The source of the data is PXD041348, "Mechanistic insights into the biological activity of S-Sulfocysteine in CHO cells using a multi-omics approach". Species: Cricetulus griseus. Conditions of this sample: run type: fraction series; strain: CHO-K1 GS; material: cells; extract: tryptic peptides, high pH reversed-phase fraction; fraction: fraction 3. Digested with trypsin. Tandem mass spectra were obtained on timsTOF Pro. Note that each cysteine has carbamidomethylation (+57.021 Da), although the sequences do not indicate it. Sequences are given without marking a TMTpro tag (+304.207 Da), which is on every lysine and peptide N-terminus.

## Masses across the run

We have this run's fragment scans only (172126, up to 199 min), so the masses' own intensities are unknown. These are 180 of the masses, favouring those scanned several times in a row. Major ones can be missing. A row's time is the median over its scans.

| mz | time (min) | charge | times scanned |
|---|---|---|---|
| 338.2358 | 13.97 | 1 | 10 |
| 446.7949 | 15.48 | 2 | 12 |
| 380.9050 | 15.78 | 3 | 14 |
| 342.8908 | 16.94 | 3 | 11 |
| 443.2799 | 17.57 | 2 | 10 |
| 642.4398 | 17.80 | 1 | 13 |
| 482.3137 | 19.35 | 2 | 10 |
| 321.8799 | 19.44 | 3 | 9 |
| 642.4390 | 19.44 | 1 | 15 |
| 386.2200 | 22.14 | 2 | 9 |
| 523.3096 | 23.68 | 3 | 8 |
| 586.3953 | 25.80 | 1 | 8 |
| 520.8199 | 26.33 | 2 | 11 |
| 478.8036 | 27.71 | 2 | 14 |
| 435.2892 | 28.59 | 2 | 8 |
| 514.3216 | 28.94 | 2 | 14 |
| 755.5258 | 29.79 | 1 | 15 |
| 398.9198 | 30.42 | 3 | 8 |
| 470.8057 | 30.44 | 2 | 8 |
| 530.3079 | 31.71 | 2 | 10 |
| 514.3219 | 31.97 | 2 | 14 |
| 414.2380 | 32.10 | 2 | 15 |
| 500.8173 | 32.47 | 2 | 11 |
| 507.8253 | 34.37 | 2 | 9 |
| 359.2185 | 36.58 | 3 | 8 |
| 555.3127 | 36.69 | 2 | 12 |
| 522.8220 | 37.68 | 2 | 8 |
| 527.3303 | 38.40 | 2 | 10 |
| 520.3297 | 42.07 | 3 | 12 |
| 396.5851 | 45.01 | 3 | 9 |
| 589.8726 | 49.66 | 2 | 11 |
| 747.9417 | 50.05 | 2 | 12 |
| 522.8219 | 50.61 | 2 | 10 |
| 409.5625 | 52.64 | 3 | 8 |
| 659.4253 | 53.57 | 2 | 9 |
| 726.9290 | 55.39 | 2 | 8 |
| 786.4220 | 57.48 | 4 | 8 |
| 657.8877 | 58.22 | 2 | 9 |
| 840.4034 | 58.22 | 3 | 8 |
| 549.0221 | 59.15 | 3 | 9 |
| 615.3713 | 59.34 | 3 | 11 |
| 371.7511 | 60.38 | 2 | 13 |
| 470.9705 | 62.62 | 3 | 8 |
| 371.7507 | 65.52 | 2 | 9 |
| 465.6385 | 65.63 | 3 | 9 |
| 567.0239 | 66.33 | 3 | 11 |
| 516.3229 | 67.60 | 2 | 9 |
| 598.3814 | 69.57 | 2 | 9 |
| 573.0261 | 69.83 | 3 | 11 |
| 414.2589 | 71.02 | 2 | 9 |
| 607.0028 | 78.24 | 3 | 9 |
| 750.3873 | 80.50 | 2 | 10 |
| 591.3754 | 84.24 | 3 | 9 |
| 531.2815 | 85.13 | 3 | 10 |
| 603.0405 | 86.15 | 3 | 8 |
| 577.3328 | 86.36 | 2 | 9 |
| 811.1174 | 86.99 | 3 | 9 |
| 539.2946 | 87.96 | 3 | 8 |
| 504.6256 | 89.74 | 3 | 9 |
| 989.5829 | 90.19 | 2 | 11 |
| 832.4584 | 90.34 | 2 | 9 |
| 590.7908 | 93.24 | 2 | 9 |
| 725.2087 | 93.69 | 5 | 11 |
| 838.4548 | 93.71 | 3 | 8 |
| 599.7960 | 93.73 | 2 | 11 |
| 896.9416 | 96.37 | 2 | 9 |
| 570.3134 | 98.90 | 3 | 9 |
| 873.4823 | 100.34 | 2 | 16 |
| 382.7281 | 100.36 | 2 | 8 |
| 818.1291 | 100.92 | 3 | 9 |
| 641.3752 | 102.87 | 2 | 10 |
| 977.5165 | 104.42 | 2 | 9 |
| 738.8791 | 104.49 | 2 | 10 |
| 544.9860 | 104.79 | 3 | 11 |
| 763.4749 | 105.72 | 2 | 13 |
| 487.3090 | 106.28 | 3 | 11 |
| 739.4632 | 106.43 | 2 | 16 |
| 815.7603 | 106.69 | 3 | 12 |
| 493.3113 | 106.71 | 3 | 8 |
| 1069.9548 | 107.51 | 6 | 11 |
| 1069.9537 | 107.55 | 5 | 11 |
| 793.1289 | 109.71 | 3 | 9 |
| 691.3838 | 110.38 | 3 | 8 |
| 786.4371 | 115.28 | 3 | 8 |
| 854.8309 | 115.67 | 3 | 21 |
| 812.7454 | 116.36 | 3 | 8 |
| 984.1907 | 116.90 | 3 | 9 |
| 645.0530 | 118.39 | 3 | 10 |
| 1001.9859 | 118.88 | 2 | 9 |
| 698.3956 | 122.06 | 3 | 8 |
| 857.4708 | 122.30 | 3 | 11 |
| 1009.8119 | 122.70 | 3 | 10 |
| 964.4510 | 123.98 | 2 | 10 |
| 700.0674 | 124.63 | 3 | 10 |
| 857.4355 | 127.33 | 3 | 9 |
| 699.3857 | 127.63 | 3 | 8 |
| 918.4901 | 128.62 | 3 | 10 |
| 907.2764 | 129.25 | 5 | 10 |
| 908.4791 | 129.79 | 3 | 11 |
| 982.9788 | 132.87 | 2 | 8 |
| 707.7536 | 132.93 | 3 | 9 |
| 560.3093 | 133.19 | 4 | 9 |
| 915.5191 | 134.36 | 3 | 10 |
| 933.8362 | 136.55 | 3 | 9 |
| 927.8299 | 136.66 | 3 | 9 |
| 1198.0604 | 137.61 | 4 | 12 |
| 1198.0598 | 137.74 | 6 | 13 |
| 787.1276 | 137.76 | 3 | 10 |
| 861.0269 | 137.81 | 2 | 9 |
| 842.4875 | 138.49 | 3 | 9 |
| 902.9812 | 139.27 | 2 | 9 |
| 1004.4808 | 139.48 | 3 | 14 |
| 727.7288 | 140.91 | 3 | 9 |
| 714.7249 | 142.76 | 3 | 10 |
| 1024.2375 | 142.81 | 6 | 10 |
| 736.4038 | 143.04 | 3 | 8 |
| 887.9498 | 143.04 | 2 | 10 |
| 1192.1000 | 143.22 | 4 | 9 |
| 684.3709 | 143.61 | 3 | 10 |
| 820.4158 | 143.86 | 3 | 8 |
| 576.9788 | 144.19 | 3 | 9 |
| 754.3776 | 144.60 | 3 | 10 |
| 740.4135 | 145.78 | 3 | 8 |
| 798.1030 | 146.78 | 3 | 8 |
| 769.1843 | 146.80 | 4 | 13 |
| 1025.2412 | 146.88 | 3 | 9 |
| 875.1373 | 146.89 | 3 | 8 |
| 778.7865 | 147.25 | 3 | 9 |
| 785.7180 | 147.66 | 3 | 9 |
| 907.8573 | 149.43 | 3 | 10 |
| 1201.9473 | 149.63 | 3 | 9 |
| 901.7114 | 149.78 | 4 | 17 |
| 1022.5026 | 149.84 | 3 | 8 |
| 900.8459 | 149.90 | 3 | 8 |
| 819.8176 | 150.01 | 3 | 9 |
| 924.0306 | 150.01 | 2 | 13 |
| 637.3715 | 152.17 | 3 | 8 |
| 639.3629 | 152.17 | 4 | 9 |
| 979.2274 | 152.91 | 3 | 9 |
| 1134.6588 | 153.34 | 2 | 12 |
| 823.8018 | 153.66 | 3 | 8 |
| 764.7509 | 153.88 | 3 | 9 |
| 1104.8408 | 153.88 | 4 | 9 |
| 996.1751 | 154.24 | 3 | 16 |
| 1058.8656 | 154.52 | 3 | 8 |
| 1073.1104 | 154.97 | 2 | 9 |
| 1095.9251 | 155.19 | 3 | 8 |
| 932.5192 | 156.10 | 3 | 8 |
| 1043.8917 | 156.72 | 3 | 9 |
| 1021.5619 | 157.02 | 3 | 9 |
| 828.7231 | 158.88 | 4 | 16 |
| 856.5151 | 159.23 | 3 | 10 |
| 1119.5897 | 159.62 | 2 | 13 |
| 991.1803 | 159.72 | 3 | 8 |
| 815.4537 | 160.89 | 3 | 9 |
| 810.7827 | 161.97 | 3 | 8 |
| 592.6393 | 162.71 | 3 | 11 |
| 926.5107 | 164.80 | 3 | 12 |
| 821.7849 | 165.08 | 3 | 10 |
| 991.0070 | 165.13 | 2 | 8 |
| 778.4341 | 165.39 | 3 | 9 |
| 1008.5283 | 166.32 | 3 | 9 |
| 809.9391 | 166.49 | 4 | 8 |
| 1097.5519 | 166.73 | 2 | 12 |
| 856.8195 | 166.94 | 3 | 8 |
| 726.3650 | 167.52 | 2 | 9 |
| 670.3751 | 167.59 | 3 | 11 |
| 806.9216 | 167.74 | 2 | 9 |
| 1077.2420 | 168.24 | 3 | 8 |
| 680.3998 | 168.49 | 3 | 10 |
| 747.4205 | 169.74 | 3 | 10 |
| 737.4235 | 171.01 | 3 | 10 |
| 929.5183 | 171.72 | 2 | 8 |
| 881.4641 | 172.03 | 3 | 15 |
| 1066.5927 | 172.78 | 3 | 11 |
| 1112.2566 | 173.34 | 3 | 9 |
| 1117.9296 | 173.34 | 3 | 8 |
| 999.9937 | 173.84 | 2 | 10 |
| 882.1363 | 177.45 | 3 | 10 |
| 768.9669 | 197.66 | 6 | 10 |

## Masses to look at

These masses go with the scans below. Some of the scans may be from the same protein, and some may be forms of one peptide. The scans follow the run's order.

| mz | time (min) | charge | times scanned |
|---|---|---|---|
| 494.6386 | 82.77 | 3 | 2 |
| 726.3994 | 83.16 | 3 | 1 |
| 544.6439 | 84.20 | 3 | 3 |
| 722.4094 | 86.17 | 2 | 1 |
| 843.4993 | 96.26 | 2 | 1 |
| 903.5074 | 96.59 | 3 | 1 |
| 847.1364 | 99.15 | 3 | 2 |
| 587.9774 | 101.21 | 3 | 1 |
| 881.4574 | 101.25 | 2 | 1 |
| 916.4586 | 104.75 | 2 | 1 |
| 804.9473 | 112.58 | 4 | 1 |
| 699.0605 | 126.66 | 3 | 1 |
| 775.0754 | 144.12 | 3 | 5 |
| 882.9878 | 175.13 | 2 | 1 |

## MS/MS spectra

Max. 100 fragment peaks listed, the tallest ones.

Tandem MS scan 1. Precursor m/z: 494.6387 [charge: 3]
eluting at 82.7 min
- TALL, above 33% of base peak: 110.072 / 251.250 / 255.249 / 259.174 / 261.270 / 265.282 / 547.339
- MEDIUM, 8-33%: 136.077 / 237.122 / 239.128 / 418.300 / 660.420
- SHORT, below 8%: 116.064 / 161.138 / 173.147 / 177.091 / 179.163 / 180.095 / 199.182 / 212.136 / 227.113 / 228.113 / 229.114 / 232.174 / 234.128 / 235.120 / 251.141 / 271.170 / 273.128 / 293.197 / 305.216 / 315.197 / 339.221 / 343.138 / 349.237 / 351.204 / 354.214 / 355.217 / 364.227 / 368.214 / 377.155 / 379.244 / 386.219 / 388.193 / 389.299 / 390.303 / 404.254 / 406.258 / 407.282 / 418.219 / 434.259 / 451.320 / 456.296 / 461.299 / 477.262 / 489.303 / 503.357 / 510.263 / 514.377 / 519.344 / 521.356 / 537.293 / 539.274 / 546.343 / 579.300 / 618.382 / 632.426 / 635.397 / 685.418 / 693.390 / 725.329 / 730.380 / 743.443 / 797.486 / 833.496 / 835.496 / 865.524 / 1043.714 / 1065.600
Fragment annotation:
451.32 y1
685.42 y3
418.30 b1
547.34 b2
660.42 b3
797.49 b4
390.30 a1
519.34 a2
632.43 a3
110.07 imm(H)
136.08 imm(Y)
305.22 tag ion
Call: IEIHYAK (0.25)
Protein: Condensin complex subunit 2 (Ncaph, A0A9J7JTW2), if the peptide is right

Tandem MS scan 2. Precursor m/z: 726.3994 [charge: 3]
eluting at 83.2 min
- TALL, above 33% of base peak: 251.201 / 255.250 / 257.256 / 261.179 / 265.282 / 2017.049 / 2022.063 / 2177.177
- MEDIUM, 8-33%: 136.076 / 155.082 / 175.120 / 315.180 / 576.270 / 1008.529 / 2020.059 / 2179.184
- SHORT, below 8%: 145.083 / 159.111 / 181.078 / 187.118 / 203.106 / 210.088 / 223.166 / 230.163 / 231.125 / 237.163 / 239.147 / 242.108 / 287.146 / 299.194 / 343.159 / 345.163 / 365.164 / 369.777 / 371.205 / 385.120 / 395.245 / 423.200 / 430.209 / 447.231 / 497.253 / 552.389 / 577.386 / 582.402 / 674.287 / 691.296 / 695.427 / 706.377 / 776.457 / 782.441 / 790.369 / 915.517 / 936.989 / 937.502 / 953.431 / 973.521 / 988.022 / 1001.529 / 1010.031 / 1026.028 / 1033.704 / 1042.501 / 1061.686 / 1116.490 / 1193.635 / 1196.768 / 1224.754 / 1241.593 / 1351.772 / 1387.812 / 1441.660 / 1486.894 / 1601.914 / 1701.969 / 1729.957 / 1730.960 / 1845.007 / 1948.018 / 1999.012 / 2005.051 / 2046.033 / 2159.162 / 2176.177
Fragment annotation:
175.12 y1
447.23 y4
576.27 y5
691.30 y6
790.37 y7
953.43 y8
1116.49 y9
1061.69 b5
1224.75 b6
1387.81 b7
1486.89 b8
1601.91 b9
1730.96 b10
1845.01 b11
315.18 y3-H2O
430.21 y4-NH3
674.29 y6-NH3
1033.70 a5
1196.77 a6
2177.18 prec
136.08 imm(Y)
Call: KGPGLYYVDENGTR (0.90)
Protein: Proteasome subunit beta (Psmb8, A0A3L7ILB3)

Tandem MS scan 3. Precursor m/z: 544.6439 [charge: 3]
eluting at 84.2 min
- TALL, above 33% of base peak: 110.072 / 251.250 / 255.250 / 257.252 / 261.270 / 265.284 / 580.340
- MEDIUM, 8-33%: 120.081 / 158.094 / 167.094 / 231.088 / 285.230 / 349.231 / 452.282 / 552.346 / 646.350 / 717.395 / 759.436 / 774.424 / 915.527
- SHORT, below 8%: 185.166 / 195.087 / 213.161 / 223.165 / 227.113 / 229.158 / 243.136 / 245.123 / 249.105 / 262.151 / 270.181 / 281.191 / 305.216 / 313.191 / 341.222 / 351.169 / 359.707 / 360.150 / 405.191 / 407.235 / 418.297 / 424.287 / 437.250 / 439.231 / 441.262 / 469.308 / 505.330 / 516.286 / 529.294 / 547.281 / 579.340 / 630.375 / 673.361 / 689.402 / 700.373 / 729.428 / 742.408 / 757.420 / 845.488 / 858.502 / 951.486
Fragment annotation:
262.15 y2
547.28 y5
646.35 y6
759.44 y7
858.50 y8
915.53 y9
452.28 b1
580.34 b2
717.40 b3
774.42 b4
437.25 b5²⁺
158.09 y1-NH3
245.12 y2-NH3
360.15 y3-NH3
742.41 y7-NH3
700.37 b3-NH3
424.29 a1
552.35 a2
689.40 a3
167.09 int HG-CO
185.17 int VI-CO
195.09 int HG
213.16 int VI
270.18 int GVI
110.07 imm(H)
120.08 imm(F)
305.22 tag ion
Call: FQHGVIVAVDSR (0.99)
Protein: Proteasome subunit beta (Psmb8, A0A3L7ILB3)

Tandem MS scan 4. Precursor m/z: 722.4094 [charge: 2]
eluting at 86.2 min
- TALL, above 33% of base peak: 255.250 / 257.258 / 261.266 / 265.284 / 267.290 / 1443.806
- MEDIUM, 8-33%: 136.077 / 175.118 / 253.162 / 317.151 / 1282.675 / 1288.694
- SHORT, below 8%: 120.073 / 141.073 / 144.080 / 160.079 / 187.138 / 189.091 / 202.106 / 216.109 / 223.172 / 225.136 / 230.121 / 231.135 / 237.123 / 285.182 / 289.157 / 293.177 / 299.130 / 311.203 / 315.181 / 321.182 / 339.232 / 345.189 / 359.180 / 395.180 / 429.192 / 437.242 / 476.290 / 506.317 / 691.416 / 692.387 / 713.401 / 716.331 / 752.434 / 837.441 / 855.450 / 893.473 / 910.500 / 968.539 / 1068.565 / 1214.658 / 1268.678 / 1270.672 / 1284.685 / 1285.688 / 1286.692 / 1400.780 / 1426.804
Fragment annotation:
175.12 y1
476.29 y4
752.43 y6
910.50 y8
1068.57 y10
692.39 b5
855.45 b6
968.54 b7
893.47 y8-NH3
837.44 b6-H2O
506.32 a3
713.40 prec-H2O²⁺
1443.81 prec
136.08 imm(Y)
Call: ASAGTYISTLR (0.90)
Protein: Proteasome subunit beta (Psmb8, A0A3L7ILB3)

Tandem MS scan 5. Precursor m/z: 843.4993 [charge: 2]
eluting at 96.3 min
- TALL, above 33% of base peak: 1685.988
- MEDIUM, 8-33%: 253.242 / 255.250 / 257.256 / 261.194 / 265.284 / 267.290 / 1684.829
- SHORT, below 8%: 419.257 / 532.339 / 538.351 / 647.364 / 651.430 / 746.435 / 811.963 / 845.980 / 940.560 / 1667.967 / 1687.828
Fragment annotation:
538.35 y2
651.43 y3
940.56 y6
419.26 b1
532.34 b2
647.36 b3
746.44 b4
1685.99 prec
Call: NIDVSTTISK (0.90)
Protein: Condensin complex subunit 2 (Ncaph, A0A9J7JTW2)

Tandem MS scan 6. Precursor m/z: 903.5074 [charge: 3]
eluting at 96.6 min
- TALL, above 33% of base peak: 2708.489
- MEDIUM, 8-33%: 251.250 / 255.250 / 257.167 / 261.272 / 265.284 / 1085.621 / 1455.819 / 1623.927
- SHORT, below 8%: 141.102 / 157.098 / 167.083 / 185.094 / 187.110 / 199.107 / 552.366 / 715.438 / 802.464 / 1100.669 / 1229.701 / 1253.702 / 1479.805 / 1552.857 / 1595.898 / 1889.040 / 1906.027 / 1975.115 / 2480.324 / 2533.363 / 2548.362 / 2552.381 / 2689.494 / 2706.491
Fragment annotation:
552.37 y2
715.44 y3
802.46 y4
1085.62 y7
1253.70 y9
1479.81 y11
1100.67 b4
1229.70 b5
1455.82 b7
1552.86 b8
1889.04 b12-H2O
2708.49 prec
Call: KFTDEPEPAPSVSYTK (0.99)
Protein: Nucleolar protein 56 (Nop56, G3H451)

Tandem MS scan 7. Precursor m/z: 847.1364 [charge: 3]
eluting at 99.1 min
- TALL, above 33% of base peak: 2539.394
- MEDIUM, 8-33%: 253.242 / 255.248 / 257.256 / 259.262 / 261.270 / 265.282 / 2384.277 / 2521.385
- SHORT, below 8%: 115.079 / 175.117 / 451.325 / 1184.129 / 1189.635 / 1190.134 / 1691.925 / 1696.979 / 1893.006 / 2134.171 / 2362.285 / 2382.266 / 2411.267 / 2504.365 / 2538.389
Fragment annotation:
451.33 y1
2134.17 y16
2539.39 prec
Call: TIEQNLSNINVSEADRK (0.60)
Protein: Condensin complex subunit 2 (Ncaph, A0A9J7JTW2), if the peptide is right

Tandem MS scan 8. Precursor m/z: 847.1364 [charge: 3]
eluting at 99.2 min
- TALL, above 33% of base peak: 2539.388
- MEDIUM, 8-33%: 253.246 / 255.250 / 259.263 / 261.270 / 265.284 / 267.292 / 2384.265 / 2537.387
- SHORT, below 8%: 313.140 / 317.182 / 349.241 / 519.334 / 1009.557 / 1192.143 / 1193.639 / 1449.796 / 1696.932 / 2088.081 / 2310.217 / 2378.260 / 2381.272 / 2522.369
Fragment annotation:
1009.56 y6
1449.80 y10
2539.39 prec
Call: TIEQNLSNINVSEADRK (0.60)
Protein: Condensin complex subunit 2 (Ncaph, A0A9J7JTW2), if the peptide is right

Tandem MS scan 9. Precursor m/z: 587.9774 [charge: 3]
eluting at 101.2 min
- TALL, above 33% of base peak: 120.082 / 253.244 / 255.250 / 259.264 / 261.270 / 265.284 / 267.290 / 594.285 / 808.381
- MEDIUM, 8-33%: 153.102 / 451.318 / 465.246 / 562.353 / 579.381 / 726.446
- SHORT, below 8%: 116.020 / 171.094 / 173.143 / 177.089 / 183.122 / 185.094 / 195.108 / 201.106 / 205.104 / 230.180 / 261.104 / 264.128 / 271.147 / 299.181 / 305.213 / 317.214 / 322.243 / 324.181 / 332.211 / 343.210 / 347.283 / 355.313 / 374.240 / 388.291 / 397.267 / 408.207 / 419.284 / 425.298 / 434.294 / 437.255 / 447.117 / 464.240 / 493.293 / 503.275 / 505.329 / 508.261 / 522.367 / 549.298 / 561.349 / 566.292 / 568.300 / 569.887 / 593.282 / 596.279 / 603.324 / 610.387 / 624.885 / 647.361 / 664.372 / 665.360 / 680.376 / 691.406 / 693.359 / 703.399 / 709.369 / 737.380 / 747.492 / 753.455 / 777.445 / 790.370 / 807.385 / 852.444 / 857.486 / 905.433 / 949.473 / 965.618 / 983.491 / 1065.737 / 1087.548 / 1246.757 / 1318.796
Fragment annotation:
451.32 y1
579.38 y2
726.45 y3
857.49 y4
465.25 b1
594.29 b2
693.36 b3
808.38 b4
905.43 b5
434.29 y1-NH3
562.35 y2-NH3
790.37 b4-H2O
437.26 a1
566.29 a2
665.36 a3
120.08 imm(F)
305.21 tag ion
Call: CEVDPMFQK (0.99)
Protein: Condensin complex subunit 2 (Ncaph, A0A9J7JTW2)

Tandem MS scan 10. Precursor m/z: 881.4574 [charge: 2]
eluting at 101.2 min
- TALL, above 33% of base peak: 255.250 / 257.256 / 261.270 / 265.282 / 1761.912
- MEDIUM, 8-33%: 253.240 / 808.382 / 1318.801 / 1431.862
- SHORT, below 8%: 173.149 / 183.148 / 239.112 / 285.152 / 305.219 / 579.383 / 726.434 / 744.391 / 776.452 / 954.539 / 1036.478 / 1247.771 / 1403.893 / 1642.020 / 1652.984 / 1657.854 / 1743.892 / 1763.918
The same neutral mass as scan 9, at another charge and at about the same time. The peaks in common include that scan's b4, y2 and y3.
Fragment annotation:
579.38 y2
726.43 y3
954.54 y5
808.38 b4
1036.48 b6
1761.91 prec
Call: CEVDPMFQK (0.90)
Protein: Condensin complex subunit 2 (Ncaph, A0A9J7JTW2)

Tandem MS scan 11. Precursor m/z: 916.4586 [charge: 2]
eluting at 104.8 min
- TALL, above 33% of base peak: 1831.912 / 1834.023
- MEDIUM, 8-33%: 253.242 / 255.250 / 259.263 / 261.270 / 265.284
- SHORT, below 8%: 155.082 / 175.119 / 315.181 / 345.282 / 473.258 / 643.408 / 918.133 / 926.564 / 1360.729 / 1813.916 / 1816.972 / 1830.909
Fragment annotation:
175.12 y1
1831.91 prec
Call: VFDLQYSSDSPNR (0.60)
Protein: Condensin complex subunit 2 (Ncaph, A0A9J7JTW2), if the peptide is right

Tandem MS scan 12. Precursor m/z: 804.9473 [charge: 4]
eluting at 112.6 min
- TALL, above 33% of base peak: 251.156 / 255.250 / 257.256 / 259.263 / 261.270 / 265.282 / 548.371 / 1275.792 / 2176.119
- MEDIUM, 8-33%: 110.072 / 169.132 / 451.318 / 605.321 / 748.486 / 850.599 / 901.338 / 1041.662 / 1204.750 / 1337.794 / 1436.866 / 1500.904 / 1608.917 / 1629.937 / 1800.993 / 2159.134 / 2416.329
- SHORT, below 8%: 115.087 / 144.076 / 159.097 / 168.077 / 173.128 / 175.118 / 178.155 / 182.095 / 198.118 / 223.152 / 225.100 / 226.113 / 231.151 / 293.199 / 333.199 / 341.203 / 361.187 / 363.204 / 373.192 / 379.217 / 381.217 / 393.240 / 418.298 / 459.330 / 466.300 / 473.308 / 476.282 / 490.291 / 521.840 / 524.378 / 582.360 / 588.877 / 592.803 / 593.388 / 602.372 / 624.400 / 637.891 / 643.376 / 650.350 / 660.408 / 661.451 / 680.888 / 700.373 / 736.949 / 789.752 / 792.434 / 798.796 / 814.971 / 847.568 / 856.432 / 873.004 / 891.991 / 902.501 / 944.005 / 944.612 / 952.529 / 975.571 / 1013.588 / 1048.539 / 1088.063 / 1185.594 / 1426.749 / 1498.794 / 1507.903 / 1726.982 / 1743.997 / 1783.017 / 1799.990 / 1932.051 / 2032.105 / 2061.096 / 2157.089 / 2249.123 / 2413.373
Fragment annotation:
451.32 y1
548.37 y2
661.45 y3
748.49 y4
847.57 y5
944.61 y6
1041.66 y7
643.38 y9²⁺
418.30 b1
850.60 b2
1204.75 b5
1275.79 b6
1500.90 b8
1629.94 b9
1744.00 b10
1800.99 b11
1932.05 b12
2061.10 b13
2176.12 b14
1185.59 b16²⁺
700.37 y10-NH3²⁺
1726.98 b10-NH3
1783.02 b11-H2O
891.99 b11-H2O²⁺
Call: LKPQEAPQENGMEDPPVSLPK (0.99)
Protein: Nucleolar protein 56 (Nop56, G3H451)

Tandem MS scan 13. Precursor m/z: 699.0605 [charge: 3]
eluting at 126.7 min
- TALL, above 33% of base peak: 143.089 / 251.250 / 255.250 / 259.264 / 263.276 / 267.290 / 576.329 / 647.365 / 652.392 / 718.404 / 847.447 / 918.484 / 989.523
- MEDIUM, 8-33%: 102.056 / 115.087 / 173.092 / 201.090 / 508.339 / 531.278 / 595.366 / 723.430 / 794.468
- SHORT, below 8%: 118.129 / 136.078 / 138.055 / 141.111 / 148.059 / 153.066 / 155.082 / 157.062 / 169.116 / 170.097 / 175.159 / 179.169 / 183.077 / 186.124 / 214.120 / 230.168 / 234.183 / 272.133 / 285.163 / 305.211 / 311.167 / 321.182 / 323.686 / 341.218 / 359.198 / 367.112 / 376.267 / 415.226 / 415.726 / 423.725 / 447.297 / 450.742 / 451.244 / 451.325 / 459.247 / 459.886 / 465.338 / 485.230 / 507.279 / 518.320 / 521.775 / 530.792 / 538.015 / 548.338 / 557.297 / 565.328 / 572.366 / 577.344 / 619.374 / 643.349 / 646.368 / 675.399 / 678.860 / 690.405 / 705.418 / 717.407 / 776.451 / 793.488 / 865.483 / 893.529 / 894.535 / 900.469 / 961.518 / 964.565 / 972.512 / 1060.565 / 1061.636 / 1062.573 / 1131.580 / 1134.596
Fragment annotation:
451.33 y1
508.34 y2
595.37 y3
652.39 y4
723.43 y5
794.47 y6
893.53 y7
964.57 y8
576.33 b3
647.37 b4
718.40 b5
847.45 b6
918.48 b7
989.52 b8
1060.57 b9
1131.58 b10
705.42 y5-H2O
776.45 y6-H2O
900.47 b7-H2O
548.34 a3
619.37 a4
690.41 a5
961.52 a8
214.12 int AAA
102.06 imm(E)
305.21 tag ion
Call: AAEAAEAAAAAVAAGSGK (0.99)
Protein: Zinc finger TRAF-type-containing protein 1 (Zftraf1, A0A8C2QMY4)

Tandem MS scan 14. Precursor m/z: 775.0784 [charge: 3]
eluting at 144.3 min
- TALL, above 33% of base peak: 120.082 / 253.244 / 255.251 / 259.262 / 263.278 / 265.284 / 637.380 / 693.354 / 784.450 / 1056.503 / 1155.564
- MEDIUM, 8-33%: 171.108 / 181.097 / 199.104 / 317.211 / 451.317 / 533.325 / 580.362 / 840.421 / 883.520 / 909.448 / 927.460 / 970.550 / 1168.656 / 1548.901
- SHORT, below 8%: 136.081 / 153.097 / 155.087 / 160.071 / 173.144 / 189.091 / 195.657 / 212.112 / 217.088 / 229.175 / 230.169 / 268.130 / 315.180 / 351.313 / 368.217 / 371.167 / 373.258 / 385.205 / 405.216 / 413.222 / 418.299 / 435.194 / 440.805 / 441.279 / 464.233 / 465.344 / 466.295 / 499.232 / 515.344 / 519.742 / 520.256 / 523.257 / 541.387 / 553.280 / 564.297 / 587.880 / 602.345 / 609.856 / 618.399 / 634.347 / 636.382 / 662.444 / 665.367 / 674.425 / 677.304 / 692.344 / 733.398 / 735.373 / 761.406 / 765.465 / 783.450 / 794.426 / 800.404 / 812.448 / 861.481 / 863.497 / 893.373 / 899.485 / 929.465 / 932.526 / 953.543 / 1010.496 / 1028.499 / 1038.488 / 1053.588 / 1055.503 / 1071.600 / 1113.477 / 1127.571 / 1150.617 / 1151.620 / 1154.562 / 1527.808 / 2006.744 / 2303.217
Fragment annotation:
451.32 y1
580.36 y2
637.38 y3
784.45 y4
883.52 y5
970.55 y6
1071.60 y7
1168.66 y8
418.30 b1
533.33 b2
693.35 b3
840.42 b4
927.46 b5
1056.50 b6
1155.56 b7
1053.59 y7-H2O
1151.62 y8-NH3
733.40 y11-H2O²⁺
909.45 b5-H2O
1038.49 b6-H2O
665.37 a3
1028.50 a6
1127.57 a7
385.21 int VPTS
120.08 imm(F)
Call: IDCFSEVPTSVFGEK (0.99)
Protein: Nucleolar protein 56 (Nop56, G3H451)

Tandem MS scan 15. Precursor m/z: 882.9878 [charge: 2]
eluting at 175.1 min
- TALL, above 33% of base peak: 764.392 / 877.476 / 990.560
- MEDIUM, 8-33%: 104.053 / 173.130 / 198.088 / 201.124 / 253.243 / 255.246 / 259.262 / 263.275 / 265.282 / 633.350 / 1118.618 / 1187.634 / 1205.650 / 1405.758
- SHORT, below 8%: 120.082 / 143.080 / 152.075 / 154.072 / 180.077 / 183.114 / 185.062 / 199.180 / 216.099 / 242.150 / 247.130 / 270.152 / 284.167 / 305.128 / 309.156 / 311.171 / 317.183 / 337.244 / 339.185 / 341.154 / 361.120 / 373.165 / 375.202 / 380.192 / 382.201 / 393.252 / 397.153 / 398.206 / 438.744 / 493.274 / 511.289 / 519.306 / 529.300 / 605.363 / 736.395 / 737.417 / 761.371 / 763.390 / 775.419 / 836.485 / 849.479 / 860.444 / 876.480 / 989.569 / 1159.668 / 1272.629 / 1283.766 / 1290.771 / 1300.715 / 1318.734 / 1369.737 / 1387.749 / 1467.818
Fragment annotation:
247.13 y2
775.42 y7
519.31 b2
633.35 b3
764.39 b4
877.48 b5
990.56 b6
1118.62 b7
1205.65 b8
1318.73 b9
1405.76 b10
860.44 b5-NH3
1187.63 b8-H2O
1300.72 b9-H2O
1387.75 b10-H2O
605.36 a3
736.40 a4
849.48 a5
173.13 int SI-CO
183.11 int SI-H2O
198.09 int QS-H2O
201.12 int SI
216.10 int QS
242.15 int IQ
361.12 int DNM
104.05 imm(M)
Call: VDNMIIQSISLLD (0.99)
Protein: Nucleolar protein 56 (Nop56, G3H451)

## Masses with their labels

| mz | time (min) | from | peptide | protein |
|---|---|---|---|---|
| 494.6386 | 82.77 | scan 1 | IEIHYAK (only a guess) | Ncaph, if the peptide is right |
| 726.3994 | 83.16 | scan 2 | KGPGLYYVDENGTR | Psmb8 |
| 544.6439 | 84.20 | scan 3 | FQHGVIVAVDSR | Psmb8 |
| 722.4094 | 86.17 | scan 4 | ASAGTYISTLR | Psmb8 |
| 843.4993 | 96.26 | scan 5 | NIDVSTTISK | Ncaph |
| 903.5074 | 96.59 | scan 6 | KFTDEPEPAPSVSYTK | Nop56 |
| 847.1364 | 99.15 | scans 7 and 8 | TIEQNLSNINVSEADRK (uncertain) | Ncaph, if the peptide is right |
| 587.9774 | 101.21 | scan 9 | CEVDPMFQK | Ncaph |
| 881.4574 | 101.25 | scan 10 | CEVDPMFQK | Ncaph |
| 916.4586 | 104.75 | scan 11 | VFDLQYSSDSPNR (uncertain) | Ncaph, if the peptide is right |
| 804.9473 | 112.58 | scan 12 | LKPQEAPQENGMEDPPVSLPK | Nop56 |
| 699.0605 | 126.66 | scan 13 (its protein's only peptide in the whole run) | AAEAAEAAAAAVAAGSGK | Zftraf1 (rests on one peptide) |
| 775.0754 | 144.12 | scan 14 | IDCFSEVPTSVFGEK | Nop56 |
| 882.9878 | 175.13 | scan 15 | VDNMIIQSISLLD | Nop56 |

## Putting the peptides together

- Scans 2, 3 and 4: 3 peptides of Proteasome subunit beta (Psmb8, A0A3L7ILB3). These scans cover residues 80-102 and 179-192 of its 275 residues.
- Scans 5, 9 and 10: 2 peptides of Condensin complex subunit 2 (Ncaph, A0A9J7JTW2). These scans cover residues 86-95 and 233-241 of its 734 residues. Scans 1, 7, 8 and 11 may belong here too.
- Scans 6, 12, 14 and 15: 4 peptides of Nucleolar protein 56 (Nop56, G3H451). These scans cover residues 164-176, 382-396, 486-506 and 562-577 of its 592 residues.